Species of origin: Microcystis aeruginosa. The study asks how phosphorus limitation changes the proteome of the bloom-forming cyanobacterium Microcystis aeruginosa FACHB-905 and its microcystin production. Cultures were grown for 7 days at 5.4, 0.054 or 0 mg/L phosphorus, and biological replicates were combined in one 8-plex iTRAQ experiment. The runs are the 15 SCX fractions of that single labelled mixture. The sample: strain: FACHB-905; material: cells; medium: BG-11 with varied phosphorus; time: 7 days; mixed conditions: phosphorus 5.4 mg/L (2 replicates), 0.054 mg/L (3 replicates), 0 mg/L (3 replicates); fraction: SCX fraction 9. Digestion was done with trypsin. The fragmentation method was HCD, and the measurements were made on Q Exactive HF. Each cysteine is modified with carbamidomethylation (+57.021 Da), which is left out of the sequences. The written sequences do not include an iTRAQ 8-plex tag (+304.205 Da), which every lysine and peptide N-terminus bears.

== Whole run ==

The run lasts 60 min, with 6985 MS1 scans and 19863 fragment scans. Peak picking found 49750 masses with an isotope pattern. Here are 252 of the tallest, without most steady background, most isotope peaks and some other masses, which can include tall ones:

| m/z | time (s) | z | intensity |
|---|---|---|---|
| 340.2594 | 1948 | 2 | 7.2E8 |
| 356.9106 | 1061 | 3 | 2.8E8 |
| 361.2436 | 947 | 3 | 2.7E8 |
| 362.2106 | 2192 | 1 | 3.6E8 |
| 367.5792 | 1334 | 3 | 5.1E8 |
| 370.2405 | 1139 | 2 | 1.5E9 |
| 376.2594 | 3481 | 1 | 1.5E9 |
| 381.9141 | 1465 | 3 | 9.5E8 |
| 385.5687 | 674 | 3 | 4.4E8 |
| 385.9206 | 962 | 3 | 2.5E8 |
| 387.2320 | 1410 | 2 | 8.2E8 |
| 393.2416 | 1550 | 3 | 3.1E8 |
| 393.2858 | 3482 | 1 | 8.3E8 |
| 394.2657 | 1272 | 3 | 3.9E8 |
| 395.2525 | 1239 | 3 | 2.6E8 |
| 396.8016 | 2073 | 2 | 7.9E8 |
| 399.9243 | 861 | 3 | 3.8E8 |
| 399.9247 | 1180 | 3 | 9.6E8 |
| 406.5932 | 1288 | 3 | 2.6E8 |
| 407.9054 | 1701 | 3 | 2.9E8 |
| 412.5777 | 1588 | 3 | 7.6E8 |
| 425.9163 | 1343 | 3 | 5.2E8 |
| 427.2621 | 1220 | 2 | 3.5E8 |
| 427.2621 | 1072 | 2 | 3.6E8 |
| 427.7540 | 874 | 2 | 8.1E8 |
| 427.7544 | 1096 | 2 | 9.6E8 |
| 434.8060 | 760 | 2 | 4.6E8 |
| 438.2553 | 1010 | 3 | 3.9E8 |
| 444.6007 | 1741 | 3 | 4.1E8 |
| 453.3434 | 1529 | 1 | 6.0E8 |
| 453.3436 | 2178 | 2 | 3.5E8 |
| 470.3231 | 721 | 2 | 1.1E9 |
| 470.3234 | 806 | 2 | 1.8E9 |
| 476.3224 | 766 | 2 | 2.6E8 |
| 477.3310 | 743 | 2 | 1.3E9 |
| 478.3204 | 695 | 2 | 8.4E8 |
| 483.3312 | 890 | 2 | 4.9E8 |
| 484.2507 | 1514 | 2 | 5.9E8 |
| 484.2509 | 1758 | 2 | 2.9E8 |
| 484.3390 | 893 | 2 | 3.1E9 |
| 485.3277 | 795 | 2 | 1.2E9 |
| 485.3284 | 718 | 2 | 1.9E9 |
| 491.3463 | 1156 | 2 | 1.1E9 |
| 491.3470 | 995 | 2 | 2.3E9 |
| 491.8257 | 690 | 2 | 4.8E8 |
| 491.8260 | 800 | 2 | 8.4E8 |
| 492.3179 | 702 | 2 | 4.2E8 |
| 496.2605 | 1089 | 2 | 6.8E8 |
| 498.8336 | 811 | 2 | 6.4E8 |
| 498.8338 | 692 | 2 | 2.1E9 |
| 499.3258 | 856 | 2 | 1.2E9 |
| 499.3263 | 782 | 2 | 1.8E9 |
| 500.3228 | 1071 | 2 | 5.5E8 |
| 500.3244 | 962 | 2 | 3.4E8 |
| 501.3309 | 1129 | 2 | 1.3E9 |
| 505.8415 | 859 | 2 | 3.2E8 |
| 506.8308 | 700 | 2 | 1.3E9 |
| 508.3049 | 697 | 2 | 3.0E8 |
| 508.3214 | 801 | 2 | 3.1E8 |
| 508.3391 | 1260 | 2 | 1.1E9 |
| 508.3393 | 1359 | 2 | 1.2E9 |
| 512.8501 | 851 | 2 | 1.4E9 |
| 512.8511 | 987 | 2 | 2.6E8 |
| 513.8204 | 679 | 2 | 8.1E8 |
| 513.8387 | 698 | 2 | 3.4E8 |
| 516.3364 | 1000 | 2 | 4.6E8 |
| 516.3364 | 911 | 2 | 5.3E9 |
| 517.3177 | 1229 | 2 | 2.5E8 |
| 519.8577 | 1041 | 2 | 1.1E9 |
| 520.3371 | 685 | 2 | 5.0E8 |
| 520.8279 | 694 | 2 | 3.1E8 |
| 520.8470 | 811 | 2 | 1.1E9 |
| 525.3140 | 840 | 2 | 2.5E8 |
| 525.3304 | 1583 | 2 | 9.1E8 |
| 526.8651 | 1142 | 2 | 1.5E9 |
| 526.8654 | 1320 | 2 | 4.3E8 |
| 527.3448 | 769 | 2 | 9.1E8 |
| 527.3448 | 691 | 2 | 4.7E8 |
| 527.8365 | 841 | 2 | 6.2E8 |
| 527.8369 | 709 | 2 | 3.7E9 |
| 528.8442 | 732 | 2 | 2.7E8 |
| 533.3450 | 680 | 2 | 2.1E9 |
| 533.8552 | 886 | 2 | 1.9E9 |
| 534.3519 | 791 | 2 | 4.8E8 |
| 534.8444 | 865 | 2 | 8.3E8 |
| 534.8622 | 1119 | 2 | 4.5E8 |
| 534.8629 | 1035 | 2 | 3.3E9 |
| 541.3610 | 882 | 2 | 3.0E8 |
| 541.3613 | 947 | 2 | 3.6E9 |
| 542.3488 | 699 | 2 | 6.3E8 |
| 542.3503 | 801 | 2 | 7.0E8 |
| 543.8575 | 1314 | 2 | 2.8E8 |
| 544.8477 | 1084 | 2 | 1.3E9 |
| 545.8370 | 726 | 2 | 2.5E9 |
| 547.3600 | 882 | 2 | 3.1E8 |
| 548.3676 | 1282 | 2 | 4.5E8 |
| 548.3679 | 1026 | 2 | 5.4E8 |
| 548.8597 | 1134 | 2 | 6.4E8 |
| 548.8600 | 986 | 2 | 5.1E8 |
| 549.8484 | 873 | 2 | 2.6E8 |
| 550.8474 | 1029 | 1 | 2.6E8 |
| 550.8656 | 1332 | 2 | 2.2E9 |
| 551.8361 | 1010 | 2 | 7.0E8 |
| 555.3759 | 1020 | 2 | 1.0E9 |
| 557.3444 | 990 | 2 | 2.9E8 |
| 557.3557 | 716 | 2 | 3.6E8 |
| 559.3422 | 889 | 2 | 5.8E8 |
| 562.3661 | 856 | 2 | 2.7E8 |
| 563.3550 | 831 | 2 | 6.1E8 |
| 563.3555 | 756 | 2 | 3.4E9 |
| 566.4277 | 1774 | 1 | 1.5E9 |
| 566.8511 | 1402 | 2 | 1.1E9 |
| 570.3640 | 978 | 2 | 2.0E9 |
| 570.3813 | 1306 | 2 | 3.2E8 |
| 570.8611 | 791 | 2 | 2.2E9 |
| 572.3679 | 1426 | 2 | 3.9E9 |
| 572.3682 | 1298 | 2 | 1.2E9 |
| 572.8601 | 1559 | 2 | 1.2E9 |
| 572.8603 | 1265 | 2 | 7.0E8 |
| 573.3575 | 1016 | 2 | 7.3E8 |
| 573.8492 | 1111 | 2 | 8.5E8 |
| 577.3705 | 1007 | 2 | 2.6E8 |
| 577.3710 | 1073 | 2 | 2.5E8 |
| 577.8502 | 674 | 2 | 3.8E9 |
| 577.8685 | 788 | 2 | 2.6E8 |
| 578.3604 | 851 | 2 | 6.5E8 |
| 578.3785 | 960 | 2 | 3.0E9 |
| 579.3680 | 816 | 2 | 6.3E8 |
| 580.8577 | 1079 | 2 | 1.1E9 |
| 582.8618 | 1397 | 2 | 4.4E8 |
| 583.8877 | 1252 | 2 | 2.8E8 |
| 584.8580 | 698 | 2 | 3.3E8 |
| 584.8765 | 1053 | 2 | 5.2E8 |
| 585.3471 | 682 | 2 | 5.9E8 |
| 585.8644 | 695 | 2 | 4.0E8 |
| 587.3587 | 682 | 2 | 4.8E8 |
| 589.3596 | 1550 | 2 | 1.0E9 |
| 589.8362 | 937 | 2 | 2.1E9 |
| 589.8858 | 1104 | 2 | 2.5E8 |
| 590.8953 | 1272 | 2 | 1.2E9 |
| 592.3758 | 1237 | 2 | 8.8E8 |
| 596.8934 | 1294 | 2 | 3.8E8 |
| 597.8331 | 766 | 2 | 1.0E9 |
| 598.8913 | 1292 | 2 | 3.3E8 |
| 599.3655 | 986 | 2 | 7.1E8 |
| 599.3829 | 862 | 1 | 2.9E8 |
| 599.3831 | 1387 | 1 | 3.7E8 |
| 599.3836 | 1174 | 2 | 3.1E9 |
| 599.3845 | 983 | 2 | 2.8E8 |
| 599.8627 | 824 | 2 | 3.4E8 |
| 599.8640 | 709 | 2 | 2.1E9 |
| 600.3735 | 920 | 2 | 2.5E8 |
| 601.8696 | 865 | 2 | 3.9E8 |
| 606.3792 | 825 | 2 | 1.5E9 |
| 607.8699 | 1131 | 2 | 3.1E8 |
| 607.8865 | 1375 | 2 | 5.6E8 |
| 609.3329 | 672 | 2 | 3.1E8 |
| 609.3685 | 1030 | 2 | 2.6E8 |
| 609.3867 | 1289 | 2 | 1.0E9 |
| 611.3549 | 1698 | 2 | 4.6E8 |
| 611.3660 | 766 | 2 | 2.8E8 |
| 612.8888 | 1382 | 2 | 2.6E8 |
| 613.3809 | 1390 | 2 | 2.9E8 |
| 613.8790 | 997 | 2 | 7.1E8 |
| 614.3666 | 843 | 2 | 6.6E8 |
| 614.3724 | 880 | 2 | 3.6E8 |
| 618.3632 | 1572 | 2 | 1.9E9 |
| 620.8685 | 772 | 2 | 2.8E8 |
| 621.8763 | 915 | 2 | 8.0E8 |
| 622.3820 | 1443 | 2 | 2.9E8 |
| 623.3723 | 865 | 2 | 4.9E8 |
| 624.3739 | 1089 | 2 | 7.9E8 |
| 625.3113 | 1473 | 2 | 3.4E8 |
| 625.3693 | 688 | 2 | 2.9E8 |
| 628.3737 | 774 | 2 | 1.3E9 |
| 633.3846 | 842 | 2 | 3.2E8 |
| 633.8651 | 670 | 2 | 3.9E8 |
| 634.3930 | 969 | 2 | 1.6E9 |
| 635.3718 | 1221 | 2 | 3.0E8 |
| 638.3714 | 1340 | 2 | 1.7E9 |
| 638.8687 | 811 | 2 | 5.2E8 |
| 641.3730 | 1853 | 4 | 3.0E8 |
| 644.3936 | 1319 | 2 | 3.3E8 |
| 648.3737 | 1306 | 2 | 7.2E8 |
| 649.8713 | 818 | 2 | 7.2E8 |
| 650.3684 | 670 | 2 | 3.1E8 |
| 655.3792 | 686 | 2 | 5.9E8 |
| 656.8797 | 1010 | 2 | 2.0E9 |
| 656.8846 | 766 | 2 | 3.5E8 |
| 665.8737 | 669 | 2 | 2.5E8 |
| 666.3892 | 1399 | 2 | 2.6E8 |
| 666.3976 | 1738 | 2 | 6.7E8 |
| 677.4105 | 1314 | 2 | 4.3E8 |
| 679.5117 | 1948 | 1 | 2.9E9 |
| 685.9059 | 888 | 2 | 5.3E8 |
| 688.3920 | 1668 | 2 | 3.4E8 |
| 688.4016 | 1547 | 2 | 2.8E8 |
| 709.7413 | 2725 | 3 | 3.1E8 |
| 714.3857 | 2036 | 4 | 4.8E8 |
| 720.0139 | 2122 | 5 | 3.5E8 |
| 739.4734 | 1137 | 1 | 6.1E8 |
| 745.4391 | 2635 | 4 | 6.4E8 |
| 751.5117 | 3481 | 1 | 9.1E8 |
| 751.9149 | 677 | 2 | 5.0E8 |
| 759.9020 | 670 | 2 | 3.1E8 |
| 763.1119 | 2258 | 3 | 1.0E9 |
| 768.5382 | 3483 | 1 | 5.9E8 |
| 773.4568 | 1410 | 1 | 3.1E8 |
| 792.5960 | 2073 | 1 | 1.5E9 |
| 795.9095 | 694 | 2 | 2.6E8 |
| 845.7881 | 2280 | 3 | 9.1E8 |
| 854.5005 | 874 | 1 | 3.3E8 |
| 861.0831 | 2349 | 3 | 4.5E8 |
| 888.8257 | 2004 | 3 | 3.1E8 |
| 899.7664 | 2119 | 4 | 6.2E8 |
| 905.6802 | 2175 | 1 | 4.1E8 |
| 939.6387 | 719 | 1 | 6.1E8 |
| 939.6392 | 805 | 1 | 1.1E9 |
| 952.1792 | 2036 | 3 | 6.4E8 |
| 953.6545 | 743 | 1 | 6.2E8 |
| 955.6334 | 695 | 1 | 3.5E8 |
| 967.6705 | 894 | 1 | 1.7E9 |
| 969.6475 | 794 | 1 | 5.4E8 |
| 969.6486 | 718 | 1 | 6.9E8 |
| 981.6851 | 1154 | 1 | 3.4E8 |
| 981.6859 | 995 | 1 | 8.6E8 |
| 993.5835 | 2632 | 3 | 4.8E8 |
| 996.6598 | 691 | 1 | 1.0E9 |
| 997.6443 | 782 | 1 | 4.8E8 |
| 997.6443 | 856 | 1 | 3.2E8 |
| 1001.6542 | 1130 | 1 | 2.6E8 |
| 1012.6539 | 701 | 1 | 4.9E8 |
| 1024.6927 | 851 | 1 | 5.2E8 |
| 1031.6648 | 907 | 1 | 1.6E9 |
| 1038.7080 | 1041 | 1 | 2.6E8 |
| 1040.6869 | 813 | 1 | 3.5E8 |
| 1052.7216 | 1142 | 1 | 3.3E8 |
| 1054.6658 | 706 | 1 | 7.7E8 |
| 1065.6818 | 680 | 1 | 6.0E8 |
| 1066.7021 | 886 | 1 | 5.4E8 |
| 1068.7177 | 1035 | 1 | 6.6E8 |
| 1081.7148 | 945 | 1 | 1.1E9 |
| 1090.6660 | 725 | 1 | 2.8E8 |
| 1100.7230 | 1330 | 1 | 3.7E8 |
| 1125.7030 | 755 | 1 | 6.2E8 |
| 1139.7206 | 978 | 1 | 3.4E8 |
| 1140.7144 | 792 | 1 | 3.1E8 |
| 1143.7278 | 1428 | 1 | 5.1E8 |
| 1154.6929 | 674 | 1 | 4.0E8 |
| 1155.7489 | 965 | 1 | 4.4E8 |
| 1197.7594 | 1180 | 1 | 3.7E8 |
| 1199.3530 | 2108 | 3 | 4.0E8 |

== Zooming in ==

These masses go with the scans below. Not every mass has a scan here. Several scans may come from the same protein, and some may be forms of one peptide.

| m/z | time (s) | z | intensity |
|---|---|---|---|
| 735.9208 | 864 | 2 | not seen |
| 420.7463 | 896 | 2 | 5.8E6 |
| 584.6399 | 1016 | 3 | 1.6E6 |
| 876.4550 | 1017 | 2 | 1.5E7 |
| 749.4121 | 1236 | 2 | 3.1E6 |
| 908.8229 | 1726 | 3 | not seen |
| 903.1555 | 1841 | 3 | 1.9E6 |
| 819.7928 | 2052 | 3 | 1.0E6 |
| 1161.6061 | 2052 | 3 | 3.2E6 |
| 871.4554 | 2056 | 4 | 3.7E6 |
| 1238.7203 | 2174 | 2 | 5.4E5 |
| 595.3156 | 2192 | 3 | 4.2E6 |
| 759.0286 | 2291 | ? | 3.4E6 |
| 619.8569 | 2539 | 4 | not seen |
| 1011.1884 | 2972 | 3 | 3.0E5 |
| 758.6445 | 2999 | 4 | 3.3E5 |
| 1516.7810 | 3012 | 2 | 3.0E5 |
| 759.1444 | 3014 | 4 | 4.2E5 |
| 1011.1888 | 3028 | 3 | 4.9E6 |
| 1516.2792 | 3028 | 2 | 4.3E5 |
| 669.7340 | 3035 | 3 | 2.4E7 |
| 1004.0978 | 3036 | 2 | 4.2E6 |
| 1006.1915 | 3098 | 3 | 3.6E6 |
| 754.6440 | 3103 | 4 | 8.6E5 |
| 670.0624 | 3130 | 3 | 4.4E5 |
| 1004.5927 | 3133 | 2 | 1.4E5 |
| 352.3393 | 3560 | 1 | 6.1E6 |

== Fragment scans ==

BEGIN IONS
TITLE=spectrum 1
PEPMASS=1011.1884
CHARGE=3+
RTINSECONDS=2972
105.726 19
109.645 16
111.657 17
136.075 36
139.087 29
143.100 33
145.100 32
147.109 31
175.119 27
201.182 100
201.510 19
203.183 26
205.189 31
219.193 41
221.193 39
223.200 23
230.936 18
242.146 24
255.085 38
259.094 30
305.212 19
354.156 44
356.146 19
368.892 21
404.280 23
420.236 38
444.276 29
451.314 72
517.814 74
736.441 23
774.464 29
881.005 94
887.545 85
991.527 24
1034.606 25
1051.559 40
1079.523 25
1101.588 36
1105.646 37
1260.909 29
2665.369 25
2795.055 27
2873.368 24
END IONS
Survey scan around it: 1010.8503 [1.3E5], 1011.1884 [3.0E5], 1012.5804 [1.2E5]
Interpreted peaks: immonium Y (136.075); y1 (175.119); intact tag (305.212); b5 (774.464); b6 (887.545); b7 (1034.606); b8 (1105.646)
Call: LAGEVIFAVTDTVGAGSPASQAAM[+15.9949]QYR selected as M+1 - 55%

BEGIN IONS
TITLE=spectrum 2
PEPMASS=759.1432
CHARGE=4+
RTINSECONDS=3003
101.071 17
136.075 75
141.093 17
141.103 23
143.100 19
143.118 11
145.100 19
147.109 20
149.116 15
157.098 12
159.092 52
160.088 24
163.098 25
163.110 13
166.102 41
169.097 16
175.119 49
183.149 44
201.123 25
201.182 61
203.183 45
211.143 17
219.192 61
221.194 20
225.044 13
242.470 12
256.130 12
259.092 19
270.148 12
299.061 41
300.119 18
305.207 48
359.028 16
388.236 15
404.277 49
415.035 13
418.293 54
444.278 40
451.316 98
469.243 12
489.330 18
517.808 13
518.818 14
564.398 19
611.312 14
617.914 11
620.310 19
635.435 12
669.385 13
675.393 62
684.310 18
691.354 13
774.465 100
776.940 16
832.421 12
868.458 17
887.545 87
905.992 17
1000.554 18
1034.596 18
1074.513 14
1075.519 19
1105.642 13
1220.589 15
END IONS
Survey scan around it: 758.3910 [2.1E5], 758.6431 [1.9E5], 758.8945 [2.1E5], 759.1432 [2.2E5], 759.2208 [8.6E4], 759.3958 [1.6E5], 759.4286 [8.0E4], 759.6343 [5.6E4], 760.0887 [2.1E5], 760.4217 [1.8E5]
Interpreted peaks: immonium Q (101.071); immonium Y (136.075); y1 (175.119); internal-SPA (256.130); b1 (418.293); b2 (489.330); y5-64 (620.310); b4 (675.393); y5 (684.310); b5 (774.465); b6 (887.545); b8 (1105.642)
Call: LAGEVIFAVTDTVGAGSPASQAAM[+15.9949]QYR selected as M+3 - 85%

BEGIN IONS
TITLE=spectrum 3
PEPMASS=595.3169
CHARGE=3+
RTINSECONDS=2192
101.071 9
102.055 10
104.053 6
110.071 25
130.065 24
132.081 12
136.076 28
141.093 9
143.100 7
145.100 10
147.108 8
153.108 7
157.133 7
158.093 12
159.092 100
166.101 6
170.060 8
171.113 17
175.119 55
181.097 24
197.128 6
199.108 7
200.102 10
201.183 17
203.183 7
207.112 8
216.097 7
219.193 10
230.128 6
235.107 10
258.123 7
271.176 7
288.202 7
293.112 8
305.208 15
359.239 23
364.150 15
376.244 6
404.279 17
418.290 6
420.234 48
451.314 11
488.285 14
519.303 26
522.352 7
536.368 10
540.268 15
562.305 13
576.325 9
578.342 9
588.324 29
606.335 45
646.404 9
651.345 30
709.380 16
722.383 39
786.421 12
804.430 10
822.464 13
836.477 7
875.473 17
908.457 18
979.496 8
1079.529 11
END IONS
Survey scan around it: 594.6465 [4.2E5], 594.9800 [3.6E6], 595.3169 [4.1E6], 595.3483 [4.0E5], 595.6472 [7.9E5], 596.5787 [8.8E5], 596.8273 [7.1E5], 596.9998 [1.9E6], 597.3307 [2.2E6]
Interpreted peaks: immonium E (102.055); immonium Y (136.076); y1-17 (158.093); immonium W (159.092); internal-PT-28 (171.113); y1 (175.119); internal-PT-18 (181.097); internal-PT (199.108); internal-AY-28 (207.112); internal-AW-28 (230.128); internal-AY (235.107); internal-AW (258.123); y2-17 (271.176); y2 (288.202); internal-YE (293.112); y3 (359.239); internal-AYE (364.150); b1 (420.234); y4 (488.285); b2 (519.303); a3 (578.342); b3-18 (588.324); b3 (606.335); y5 (651.345); y6 (722.383); b5-18 (786.421); b5 (804.430); b6 (875.473); y7 (908.457); y8 (979.496)
Call: DVSPTAWAYEALR selected as M+1 - 99%

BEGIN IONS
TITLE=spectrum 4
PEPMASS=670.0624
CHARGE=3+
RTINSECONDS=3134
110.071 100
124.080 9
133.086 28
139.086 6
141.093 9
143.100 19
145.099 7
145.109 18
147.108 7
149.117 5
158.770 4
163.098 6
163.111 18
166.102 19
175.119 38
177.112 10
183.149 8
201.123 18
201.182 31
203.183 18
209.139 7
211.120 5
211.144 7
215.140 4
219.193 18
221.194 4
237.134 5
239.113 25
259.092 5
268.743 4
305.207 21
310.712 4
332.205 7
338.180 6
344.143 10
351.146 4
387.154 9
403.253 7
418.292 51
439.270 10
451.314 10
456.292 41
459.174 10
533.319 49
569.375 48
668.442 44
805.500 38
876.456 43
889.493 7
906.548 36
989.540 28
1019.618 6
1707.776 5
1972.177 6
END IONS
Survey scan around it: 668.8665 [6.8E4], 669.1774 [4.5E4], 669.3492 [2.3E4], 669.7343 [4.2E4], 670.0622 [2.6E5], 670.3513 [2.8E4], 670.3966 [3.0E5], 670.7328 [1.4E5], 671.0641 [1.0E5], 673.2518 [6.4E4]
Interpreted peaks: immonium H (110.071); y1 (175.119); internal-LP-28 (183.149); internal-HV-28 (209.139); internal-TH-28 (211.120); internal-LP (211.144); internal-IT (215.140); internal-HV (237.134); internal-TH (239.113); internal-THV (338.180); internal-N[+0.9840]ID (344.143); y7^2+ (403.253); b1 (418.292); y4-17 (439.270); y4 (456.292); b2 (533.319); y5 (569.375); y6 (668.442); y7 (805.500); b5 (876.456); y8 (906.548); b6 (989.540)
Call: IN[+0.9840]IDDLITHVLPLAR - 99%

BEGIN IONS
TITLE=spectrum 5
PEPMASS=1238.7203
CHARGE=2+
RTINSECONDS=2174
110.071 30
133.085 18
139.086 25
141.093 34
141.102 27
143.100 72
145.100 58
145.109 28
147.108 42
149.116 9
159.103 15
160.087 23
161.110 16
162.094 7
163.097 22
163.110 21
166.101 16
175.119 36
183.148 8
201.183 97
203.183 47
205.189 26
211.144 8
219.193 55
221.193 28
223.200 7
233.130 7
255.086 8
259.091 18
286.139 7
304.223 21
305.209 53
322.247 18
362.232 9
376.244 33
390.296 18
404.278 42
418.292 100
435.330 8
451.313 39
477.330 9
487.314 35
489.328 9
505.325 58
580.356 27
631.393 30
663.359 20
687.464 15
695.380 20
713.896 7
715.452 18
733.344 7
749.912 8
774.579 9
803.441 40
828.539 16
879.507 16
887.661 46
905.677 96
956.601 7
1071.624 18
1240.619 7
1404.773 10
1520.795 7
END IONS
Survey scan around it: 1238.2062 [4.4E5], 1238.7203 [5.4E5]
Interpreted peaks: immonium H (110.071); intact tag (305.209); a1 (390.296); b1 (418.292); y1 (451.313); a2 (477.330); b2-18 (487.314); b2 (505.325); y2 (580.356); a4 (687.464); y3 (695.380); b10^2+ (713.896); b4 (715.452); b5 (828.539); y5 (879.507); b6 (956.601); b7 (1071.624); y10 (1404.773)
Call: LSPIIQN[+0.9840]AFHAVAIDEK selected as M+1 - 75%; else LSPIIQNAFHAVAIDEK selected as M+2 - 10%
The extra dalton could be deamidation or an isotope peak.

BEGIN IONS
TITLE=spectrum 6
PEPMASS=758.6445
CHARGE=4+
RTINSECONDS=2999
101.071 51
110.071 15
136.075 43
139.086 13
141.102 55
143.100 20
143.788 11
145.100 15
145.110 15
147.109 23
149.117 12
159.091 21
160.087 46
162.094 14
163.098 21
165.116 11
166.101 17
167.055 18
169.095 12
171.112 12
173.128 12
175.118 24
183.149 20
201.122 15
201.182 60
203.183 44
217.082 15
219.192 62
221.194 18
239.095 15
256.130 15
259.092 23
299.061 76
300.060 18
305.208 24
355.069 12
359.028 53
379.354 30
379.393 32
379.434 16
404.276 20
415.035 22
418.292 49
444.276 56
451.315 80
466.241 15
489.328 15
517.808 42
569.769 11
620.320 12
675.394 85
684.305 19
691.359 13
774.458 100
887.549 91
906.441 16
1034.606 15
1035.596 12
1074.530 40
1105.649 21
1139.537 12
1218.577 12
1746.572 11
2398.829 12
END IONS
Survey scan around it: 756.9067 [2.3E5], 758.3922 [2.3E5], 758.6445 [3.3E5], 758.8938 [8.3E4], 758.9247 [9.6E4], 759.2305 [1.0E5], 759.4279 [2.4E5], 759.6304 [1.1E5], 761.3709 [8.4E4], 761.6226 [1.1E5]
Interpreted peaks: immonium Q (101.071); immonium Y (136.075); y1 (175.118); internal-SPA (256.130); b1 (418.292); y3 (466.241); b2 (489.328); y10^2+ (569.769); b4 (675.394); y5 (684.305); b5 (774.458); b6 (887.549); y8-64 (906.441); b7 (1034.606); y10-64 (1074.530); b8 (1105.649); y12-64 (1218.577)
Call: LAGEVIFAVTDTVGAGSPASQAAM[+15.9949]QYR selected as M+1 - 90%

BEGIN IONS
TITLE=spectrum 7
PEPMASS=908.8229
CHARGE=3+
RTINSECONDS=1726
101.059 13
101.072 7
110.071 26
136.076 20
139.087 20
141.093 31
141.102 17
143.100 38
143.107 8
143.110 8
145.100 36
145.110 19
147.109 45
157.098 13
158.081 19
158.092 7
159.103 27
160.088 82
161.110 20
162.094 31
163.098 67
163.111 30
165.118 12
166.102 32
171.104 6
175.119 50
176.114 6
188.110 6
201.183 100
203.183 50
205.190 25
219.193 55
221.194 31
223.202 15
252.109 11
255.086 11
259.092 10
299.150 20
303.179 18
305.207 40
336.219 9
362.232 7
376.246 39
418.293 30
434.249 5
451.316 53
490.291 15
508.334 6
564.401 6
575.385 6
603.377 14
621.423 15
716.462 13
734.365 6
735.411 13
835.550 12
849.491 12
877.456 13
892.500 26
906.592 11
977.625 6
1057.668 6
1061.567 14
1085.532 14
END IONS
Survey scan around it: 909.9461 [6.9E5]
Interpreted peaks: immonium H (110.071); b1 (376.246); y1 (451.316); b3 (490.291); y2 (564.401); b4 (603.377); y3 (621.423); b5 (716.462); y5 (835.550); y6 (906.592); y7 (977.625); b8 (1061.567)
Call: AGGIITEDTAM[+15.9949]NN[+0.9840]HAATIGLK selected as M+1 - 45%; else AGGIITEDTAM[+15.9949]N[+0.9840]NHAATIGLK selected as M+1 - 40%

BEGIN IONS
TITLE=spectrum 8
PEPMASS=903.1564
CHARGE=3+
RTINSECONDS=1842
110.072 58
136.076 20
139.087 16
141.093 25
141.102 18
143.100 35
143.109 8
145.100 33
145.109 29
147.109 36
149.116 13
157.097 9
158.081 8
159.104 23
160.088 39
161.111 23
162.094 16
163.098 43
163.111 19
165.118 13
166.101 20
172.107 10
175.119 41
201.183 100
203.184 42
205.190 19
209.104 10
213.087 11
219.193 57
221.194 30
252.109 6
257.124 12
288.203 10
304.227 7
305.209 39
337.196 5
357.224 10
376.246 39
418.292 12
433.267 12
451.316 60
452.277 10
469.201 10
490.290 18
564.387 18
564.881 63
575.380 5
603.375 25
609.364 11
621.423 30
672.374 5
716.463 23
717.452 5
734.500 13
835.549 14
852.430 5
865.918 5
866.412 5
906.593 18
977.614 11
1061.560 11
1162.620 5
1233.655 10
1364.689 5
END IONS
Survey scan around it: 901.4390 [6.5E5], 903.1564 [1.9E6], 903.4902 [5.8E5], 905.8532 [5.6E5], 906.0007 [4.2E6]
Interpreted peaks: immonium H (110.072); intact tag (305.209); b1 (376.246); b2 (433.267); y1 (451.316); b3 (490.290); a4 (575.380); b4 (603.375); y3 (621.423); y10^2+ (672.374); b5 (716.463); y4 (734.500); y5 (835.549); b14^2+ (865.918); y6 (906.593); y7 (977.614); b8 (1061.560); b9 (1162.620); b10 (1233.655); b11 (1364.689)
Call: AGGIITEDTAMNN[+0.9840]HAATIGLK - 50%; else AGGIITEDTAMN[+0.9840]NHAATIGLK - 40%; else AGGIITEDTAMNNHAATIGLK selected as M+1 - 5%

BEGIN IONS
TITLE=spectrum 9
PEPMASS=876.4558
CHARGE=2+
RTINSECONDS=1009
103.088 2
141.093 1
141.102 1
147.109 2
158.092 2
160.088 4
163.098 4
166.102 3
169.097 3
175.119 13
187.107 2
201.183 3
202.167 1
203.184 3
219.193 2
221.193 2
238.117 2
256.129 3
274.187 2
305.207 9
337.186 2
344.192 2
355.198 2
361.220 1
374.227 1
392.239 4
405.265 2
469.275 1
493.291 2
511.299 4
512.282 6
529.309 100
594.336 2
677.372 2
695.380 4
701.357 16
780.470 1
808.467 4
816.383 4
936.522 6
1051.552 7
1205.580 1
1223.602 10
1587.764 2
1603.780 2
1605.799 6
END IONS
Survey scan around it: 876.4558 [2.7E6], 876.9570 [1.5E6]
Interpreted peaks: internal-PA-28 (141.102); y1-17 (158.092); internal-PA (169.097); y1 (175.119); internal-SV (187.107); internal-PAS-18 (238.117); internal-PAS (256.129); y2 (274.187); y3-17 (344.192); internal-PASV (355.198); y3 (361.220); b1 (392.239); b2 (493.291); y5-18 (511.299); y5-17 (512.282); y5 (529.309); b3 (594.336); b4-18 (677.372); b4 (695.380); y7 (701.357); a5 (780.470); b5 (808.467); y8 (816.383); b6 (936.522); b7 (1051.552); b9-18 (1205.580); b9 (1223.602)
Call: STTTLQN[+0.9840]GDPASVR - 99%

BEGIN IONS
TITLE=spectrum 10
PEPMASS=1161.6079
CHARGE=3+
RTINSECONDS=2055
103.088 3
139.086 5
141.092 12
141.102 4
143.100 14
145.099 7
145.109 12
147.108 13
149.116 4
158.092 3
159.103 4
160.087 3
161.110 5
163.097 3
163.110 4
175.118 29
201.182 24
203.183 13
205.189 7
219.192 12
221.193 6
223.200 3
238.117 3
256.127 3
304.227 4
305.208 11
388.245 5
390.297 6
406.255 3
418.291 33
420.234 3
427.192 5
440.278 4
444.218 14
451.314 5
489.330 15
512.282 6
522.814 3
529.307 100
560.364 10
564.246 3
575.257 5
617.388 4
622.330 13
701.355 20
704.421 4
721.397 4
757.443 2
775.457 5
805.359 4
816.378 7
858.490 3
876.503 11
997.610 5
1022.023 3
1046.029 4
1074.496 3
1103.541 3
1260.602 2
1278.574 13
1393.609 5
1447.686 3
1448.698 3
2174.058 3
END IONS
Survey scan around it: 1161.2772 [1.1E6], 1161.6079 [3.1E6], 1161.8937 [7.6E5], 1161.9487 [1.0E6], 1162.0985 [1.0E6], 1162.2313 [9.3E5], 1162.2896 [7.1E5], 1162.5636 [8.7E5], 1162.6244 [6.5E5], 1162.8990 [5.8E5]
Interpreted peaks: y1-17 (158.092); y1 (175.118); internal-PAS-18 (238.117); internal-PAS (256.127); intact tag (305.208); a1 (390.297); b1 (418.291); b2 (489.330); y5-17 (512.282); y5 (529.307); b3 (560.364); b4 (617.388); y7 (701.355); b5 (704.421); b6-18 (757.443); b6 (775.457); y8 (816.378); b7-18 (858.490); b7 (876.503); y16^2+ (1022.023); y14 (1447.686); y14 13C (1448.698)
Call: LAAGSATPFGFDYKSTTTLQN[+0.9840]GDPASVR selected as M+1 - 85%

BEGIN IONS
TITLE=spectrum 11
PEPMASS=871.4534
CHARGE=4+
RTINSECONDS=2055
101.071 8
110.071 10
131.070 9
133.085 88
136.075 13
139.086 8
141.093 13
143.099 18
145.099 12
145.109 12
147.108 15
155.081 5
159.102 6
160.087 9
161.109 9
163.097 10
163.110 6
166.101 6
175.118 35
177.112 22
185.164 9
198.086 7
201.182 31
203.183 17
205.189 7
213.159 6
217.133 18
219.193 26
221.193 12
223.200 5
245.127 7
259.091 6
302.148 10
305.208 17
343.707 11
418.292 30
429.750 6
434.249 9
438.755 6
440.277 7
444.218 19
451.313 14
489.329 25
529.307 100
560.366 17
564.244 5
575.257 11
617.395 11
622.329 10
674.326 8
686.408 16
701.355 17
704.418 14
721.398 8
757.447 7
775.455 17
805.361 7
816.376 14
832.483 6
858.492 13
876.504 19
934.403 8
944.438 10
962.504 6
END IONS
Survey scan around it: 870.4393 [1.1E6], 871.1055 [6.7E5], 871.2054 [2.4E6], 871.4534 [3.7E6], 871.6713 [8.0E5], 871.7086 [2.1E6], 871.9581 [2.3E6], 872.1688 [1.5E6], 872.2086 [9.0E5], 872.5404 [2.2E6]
Interpreted peaks: immonium Q (101.071); immonium Y (136.075); y1 (175.118); internal-PFG (302.148); intact tag (305.208); b1 (418.292); b2 (489.329); y5 (529.307); b3 (560.366); internal-PFGFD (564.244); b4 (617.395); b5-18 (686.408); y7 (701.355); b5 (704.418); b6-18 (757.447); b6 (775.455); y8 (816.376); b7-18 (858.492); b7 (876.504); y9 (944.438)
Call: LAAGSATPFGFDYKSTTTLQN[+0.9840]GDPASVR selected as M+1 - 85%

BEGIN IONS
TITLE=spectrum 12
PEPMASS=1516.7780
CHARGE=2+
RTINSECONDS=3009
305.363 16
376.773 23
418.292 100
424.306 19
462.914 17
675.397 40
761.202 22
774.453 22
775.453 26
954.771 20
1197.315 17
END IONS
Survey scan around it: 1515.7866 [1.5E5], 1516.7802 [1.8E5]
Interpreted peaks: b1 (418.292); b4 (675.397); b5 (774.453); b5 13C (775.453)
Call: LAGEVIFAVTDTVGAGSPASQAAM[+15.9949]QYR selected as M+2 - 55%

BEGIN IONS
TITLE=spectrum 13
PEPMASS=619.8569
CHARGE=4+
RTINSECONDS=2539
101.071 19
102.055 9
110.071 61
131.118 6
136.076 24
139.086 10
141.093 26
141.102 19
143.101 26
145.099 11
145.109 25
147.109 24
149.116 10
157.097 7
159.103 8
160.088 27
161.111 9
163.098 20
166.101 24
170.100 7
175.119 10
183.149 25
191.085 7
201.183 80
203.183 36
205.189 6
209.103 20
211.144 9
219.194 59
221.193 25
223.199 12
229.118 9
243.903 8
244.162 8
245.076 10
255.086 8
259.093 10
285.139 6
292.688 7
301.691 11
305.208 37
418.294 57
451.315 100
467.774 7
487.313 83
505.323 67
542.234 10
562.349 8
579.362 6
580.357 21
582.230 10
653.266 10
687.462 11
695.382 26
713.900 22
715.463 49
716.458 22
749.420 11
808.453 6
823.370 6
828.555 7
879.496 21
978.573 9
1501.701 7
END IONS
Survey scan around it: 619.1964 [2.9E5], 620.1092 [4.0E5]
Interpreted peaks: immonium Q (101.071); immonium E (102.055); immonium H (110.071); internal-PI-28 (183.149); internal-HA (209.103); internal-PI (211.144); internal-ID (229.118); internal-DE (245.076); b1 (418.294); y1 (451.315); b2-18 (487.313); b2 (505.323); y2-18 (562.349); y2 (580.357); a4 (687.462); y3 (695.382); b10^2+ (713.900); b4 (715.463); b11^2+ (749.420); b5 (828.555); y5 (879.496); y6 (978.573)
Call: LSPIIQN[+0.9840]AFHAVAIDEK selected as M+1 - 75%; else LSPIIQ[+0.9840]NAFHAVAIDEK selected as M+1 - 10%

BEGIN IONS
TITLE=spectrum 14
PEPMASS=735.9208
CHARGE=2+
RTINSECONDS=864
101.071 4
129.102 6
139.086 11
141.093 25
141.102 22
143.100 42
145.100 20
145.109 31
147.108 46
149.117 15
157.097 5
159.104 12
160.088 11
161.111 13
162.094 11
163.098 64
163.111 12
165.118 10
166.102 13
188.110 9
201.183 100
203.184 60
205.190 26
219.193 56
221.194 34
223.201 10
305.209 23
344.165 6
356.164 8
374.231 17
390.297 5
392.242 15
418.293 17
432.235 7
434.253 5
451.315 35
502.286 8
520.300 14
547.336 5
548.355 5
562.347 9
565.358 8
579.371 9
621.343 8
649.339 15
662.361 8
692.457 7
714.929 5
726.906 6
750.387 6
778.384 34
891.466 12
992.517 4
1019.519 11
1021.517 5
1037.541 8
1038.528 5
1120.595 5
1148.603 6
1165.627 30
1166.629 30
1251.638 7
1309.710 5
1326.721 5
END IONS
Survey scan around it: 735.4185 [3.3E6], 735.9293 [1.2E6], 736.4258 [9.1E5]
Interpreted peaks: immonium Q (101.071); intact tag (305.209); b1 (392.242); y1 (451.315); b2-18 (502.286); b2 (520.300); y2-17 (562.347); y2 (579.371); a3 (621.343); b3 (649.339); y3 (692.457); p-17^2+ (726.906); a4 (750.387); b4 (778.384); b5 (891.466); b6 (1019.519)
Call: SQEEIQK selected as M+1 - 99%

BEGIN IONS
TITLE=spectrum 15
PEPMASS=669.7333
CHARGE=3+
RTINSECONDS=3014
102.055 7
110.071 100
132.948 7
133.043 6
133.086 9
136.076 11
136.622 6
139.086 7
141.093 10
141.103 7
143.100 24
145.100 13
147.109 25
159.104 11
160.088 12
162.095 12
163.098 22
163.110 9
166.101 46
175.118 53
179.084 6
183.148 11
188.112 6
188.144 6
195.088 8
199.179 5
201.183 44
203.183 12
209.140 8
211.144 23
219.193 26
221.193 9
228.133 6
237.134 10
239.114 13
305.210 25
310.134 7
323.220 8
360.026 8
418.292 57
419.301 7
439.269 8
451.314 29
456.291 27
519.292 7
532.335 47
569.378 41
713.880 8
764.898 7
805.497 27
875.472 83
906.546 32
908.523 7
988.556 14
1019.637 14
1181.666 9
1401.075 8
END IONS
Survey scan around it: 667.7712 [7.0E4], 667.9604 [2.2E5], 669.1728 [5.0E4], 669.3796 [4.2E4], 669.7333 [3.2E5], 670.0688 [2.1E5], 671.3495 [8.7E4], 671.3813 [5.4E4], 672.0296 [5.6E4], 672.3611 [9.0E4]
Compared with scan 4, the neutral mass is about 0.99 Da lighter. The peaks in common include scan 4's b1, y1, y4, y5, y7 and y8. Shifted by that mass: scan 4's b2 to 532.335, b5 to 875.472, b6 to 988.556.
Interpreted peaks: immonium H (110.071); y1 (175.118); internal-LP-28 (183.148); internal-HV-28 (209.140); internal-LP (211.144); internal-NI (228.133); internal-HV (237.134); internal-TH (239.114); intact tag (305.210); b1 (418.292); y4-17 (439.269); y4 (456.291); b2 (532.335); y5 (569.378); y7 (805.497); b5 (875.472); y8 (906.546); b14-17^2+ (908.523); b6 (988.556); y9 (1019.637)
Call: INIDDLITHVLPLAR - 99%

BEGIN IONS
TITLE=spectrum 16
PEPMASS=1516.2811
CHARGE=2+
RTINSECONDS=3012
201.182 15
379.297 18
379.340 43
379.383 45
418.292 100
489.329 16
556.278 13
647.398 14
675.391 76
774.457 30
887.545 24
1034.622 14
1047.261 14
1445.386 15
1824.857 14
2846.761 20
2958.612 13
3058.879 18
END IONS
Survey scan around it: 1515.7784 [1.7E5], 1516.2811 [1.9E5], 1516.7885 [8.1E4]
Interpreted peaks: b1 (418.292); b2 (489.329); a4 (647.398); b4 (675.391); b5 (774.457); b6 (887.545)
Call: LAGEVIFAVTDTVGAGSPASQAAM[+15.9949]QYR selected as M+1 - 60%

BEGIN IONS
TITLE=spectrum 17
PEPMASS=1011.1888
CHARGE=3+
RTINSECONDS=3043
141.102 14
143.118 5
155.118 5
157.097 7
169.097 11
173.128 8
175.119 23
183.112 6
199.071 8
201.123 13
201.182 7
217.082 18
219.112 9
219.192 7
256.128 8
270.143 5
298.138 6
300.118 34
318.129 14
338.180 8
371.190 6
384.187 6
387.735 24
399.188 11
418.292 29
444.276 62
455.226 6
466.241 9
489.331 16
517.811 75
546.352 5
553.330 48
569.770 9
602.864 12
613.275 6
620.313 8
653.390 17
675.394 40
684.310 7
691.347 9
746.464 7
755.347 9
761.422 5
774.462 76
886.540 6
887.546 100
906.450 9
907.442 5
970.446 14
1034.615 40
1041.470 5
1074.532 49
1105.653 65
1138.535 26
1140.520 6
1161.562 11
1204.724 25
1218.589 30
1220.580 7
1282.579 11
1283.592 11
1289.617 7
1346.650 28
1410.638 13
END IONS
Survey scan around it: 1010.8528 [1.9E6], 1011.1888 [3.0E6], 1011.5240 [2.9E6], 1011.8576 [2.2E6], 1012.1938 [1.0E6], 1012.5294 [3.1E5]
Interpreted peaks: internal-PA-28 (141.102); internal-VG (157.097); internal-PA (169.097); internal-VT-28 (173.128); y1 (175.119); internal-VT-18 (183.112); internal-TD-18 (199.071); internal-VT (201.123); internal-TD (217.082); internal-FA (219.112); internal-SPA (256.128); internal-TDT-18 (300.118); internal-TDT (318.129); y2 (338.180); internal-PASQ (384.187); b1 (418.292); internal-PASQA (455.226); y3 (466.241); b2 (489.331); b3 (546.352); y10^2+ (569.770); y4 (613.275); y5-64 (620.313); b4 (675.394); y5 (684.310); y6-64 (691.347); a5 (746.464); y6 (755.347); b5 (774.462); b6 (887.546); y8 (970.446); b7 (1034.615); y9 (1041.470); y10-64 (1074.532); b8 (1105.653); y10 (1138.535); y11-64 (1161.562); b9 (1204.724); y12-64 (1218.589); y12 (1282.579); y12 13C (1283.592); y13-64 (1289.617); y14 (1410.638)
Call: LAGEVIFAVTDTVGAGSPASQAAM[+15.9949]QYR selected as M+1 - 99%

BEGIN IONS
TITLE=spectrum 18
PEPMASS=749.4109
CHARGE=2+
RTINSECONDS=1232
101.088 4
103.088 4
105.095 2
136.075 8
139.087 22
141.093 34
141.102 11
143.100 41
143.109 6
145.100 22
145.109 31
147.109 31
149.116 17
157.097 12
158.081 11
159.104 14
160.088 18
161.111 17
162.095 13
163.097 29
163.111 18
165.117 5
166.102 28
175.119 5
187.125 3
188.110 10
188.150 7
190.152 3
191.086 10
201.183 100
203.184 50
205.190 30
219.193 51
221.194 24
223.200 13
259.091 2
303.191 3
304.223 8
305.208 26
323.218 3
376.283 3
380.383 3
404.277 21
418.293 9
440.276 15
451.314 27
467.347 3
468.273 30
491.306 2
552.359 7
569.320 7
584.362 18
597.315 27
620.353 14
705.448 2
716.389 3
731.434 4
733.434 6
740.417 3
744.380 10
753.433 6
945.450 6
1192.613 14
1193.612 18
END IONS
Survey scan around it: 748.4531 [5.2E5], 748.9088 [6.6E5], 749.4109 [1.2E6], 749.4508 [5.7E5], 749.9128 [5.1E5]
Interpreted peaks: immonium Y (136.075); intact tag (305.208); a1 (440.276); y1 (451.314); b1 (468.273); y2 (552.359); a2 (569.320); b2 (597.315); a3 (716.389); b3 (744.380); y4 (753.433); b5 (945.450)
Call: YEFSNTK selected as M+1 - 65%

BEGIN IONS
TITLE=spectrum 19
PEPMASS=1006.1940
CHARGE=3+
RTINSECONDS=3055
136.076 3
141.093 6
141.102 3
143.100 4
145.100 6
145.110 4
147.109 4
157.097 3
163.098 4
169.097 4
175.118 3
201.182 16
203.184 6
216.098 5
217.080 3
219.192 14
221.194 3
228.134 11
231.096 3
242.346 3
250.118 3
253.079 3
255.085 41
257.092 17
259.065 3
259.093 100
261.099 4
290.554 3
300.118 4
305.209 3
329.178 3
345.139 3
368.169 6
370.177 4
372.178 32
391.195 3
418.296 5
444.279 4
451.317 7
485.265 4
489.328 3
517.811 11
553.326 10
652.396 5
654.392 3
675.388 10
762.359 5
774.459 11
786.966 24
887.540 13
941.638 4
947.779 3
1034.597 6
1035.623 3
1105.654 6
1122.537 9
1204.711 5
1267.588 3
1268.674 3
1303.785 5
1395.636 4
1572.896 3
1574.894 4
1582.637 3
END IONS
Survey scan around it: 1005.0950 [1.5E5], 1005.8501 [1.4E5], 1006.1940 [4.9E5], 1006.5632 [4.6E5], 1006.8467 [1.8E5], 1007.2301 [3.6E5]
Interpreted peaks: immonium Y (136.076); y1 (175.118); intact tag (305.209); y6^2+ (370.177); b1 (418.296); b2 (489.328); b4 (675.388); b5 (774.459); b6 (887.540); b7 (1034.597); b8 (1105.654); y10 (1122.537); b9 (1204.711)
Call: LAGEVIFAVTDTVGAGSPASQAAMQYR selected as M+2 - 90%

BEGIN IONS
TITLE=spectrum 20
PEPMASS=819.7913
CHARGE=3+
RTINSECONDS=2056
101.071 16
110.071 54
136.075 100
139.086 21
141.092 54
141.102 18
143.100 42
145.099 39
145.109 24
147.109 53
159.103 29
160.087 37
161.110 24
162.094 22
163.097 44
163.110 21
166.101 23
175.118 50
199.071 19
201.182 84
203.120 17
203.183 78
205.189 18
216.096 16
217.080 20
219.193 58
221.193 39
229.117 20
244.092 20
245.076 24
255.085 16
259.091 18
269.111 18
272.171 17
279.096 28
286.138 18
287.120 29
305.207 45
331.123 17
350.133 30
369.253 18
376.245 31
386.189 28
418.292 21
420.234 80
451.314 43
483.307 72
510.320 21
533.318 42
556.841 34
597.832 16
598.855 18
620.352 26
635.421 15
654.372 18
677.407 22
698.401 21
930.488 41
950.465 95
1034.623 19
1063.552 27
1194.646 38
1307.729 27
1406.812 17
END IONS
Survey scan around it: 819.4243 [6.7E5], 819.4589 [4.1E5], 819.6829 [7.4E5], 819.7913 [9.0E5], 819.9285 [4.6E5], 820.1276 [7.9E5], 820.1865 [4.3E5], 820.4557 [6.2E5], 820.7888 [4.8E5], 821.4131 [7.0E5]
Interpreted peaks: no assignments
Call: no reliable match

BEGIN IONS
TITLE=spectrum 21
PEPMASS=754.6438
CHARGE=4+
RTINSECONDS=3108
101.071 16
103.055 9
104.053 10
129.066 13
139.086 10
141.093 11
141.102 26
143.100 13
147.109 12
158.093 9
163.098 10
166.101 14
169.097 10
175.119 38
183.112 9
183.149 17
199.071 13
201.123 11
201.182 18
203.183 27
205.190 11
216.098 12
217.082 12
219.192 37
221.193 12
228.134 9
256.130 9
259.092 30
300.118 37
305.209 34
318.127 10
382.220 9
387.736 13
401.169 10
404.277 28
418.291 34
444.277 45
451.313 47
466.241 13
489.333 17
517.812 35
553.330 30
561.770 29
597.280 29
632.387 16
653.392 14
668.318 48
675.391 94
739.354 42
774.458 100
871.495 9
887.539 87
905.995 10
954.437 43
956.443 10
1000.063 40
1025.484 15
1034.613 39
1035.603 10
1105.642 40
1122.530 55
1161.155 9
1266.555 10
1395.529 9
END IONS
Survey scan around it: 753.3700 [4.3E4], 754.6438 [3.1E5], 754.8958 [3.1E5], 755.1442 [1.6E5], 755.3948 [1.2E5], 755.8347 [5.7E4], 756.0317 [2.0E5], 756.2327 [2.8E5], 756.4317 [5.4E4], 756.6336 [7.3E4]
Interpreted peaks: immonium Q (101.071); immonium M (104.053); internal-AG (129.066); internal-PA-28 (141.102); y1-17 (158.093); internal-PA (169.097); y1 (175.119); internal-VT-18 (183.112); internal-TD-18 (199.071); internal-VT (201.123); internal-SQ (216.098); internal-TD (217.082); internal-VGA (228.134); internal-SPA (256.130); internal-TDT-18 (300.118); intact tag (305.209); internal-TDT (318.127); b1 (418.291); y3 (466.241); b2 (489.333); y10^2+ (561.770); y4 (597.280); y5 (668.318); b4 (675.391); y6 (739.354); b5 (774.458); b6 (887.539); y8 (954.437); y9 (1025.484); b7 (1034.613); b8 (1105.642); y10 (1122.530)
Call: LAGEVIFAVTDTVGAGSPASQAAMQYR selected as M+1 - 99%

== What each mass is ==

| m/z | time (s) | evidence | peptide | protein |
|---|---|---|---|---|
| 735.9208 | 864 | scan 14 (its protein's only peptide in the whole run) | SQEEIQK selected as M+1 | T6SS Phospholipase effector Tle1-like catalytic domain-containing protein (B0JJX6) (rests on one peptide) |
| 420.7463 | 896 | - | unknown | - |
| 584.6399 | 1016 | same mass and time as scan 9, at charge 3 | STTTLQN[+0.9840]GDPASVR | Porin type major outer membrane protein (B0JPC0) |
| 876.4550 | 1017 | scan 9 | STTTLQN[+0.9840]GDPASVR | Porin type major outer membrane protein (B0JPC0) |
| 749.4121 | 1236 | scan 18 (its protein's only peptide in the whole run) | YEFSNTK selected as M+1 (uncertain) | T6SS Phospholipase effector Tle1-like catalytic domain-containing protein (B0JJX6), if the peptide is right (rests on one peptide) |
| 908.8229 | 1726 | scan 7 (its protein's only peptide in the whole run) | AGGIITEDTAM[+15.9949]NN[+0.9840]HAATIGLK selected as M+1 (uncertain) | Pyruvate kinase (B0JJH8) (rests on one peptide) |
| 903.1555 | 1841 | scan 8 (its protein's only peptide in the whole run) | AGGIITEDTAMNN[+0.9840]HAATIGLK (modification uncertain) | Pyruvate kinase (B0JJH8) (rests on one peptide) |
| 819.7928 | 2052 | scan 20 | unknown | - |
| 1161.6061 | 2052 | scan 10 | LAAGSATPFGFDYKSTTTLQN[+0.9840]GDPASVR selected as M+1 | Porin type major outer membrane protein (B0JPC0) |
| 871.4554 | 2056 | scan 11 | LAAGSATPFGFDYKSTTTLQN[+0.9840]GDPASVR selected as M+1 | Porin type major outer membrane protein (B0JPC0) |
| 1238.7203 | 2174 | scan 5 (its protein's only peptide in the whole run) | LSPIIQN[+0.9840]AFHAVAIDEK selected as M+1 (uncertain) | T6SS Phospholipase effector Tle1-like catalytic domain-containing protein (B0JJX6) (rests on one peptide) |
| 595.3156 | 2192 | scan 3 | DVSPTAWAYEALR selected as M+1 | Porin type major outer membrane protein (B0JPC0) |
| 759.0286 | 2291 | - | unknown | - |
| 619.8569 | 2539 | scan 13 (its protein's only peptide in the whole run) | LSPIIQN[+0.9840]AFHAVAIDEK selected as M+1 (uncertain) | T6SS Phospholipase effector Tle1-like catalytic domain-containing protein (B0JJX6) (rests on one peptide) |
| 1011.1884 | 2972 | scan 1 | LAGEVIFAVTDTVGAGSPASQAAM[+15.9949]QYR selected as M+1 (uncertain) | Porin type major outer membrane protein (B0JPC0), if the peptide is right |
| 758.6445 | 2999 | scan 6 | LAGEVIFAVTDTVGAGSPASQAAM[+15.9949]QYR selected as M+1 | Porin type major outer membrane protein (B0JPC0) |
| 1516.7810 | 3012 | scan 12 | LAGEVIFAVTDTVGAGSPASQAAM[+15.9949]QYR selected as M+2 (uncertain) | Porin type major outer membrane protein (B0JPC0), if the peptide is right |
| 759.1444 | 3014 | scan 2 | LAGEVIFAVTDTVGAGSPASQAAM[+15.9949]QYR selected as M+3 | Porin type major outer membrane protein (B0JPC0) |
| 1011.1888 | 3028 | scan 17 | LAGEVIFAVTDTVGAGSPASQAAM[+15.9949]QYR selected as M+1 | Porin type major outer membrane protein (B0JPC0) |
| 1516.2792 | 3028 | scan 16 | LAGEVIFAVTDTVGAGSPASQAAM[+15.9949]QYR selected as M+1 (uncertain) | Porin type major outer membrane protein (B0JPC0), if the peptide is right |
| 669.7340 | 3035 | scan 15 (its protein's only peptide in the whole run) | INIDDLITHVLPLAR | S-(hydroxymethyl)glutathione dehydrogenase (B0JFU5) (rests on one peptide) |
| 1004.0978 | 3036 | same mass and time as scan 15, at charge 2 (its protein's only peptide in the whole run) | INIDDLITHVLPLAR | S-(hydroxymethyl)glutathione dehydrogenase (B0JFU5) (rests on one peptide) |
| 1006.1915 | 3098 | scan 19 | LAGEVIFAVTDTVGAGSPASQAAMQYR selected as M+2 | Porin type major outer membrane protein (B0JPC0) |
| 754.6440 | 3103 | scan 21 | LAGEVIFAVTDTVGAGSPASQAAMQYR selected as M+1 | Porin type major outer membrane protein (B0JPC0) |
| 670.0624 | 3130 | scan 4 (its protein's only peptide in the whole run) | IN[+0.9840]IDDLITHVLPLAR | S-(hydroxymethyl)glutathione dehydrogenase (B0JFU5) (rests on one peptide) |
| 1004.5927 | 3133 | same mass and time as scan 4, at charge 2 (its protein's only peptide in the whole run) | IN[+0.9840]IDDLITHVLPLAR | S-(hydroxymethyl)glutathione dehydrogenase (B0JFU5) (rests on one peptide) |
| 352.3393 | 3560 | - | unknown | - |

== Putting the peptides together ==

- Scans 2, 3, 6, 9, 10, 11, 17, 19 and 21: 4 peptides of Porin type major outer membrane protein (MAE_06090, B0JPC0). These scans cover residues 88-100, 196-222 and 241-268 of its 616 residues. Scans 1, 12 and 16 may belong here too.
- Scans 5, 13 and 14: 2 peptides of T6SS Phospholipase effector Tle1-like catalytic domain-containing protein (MAE_60080, B0JJX6). These scans cover residues 149-155 and 498-514 of its 654 residues. Scan 18 may belong here too.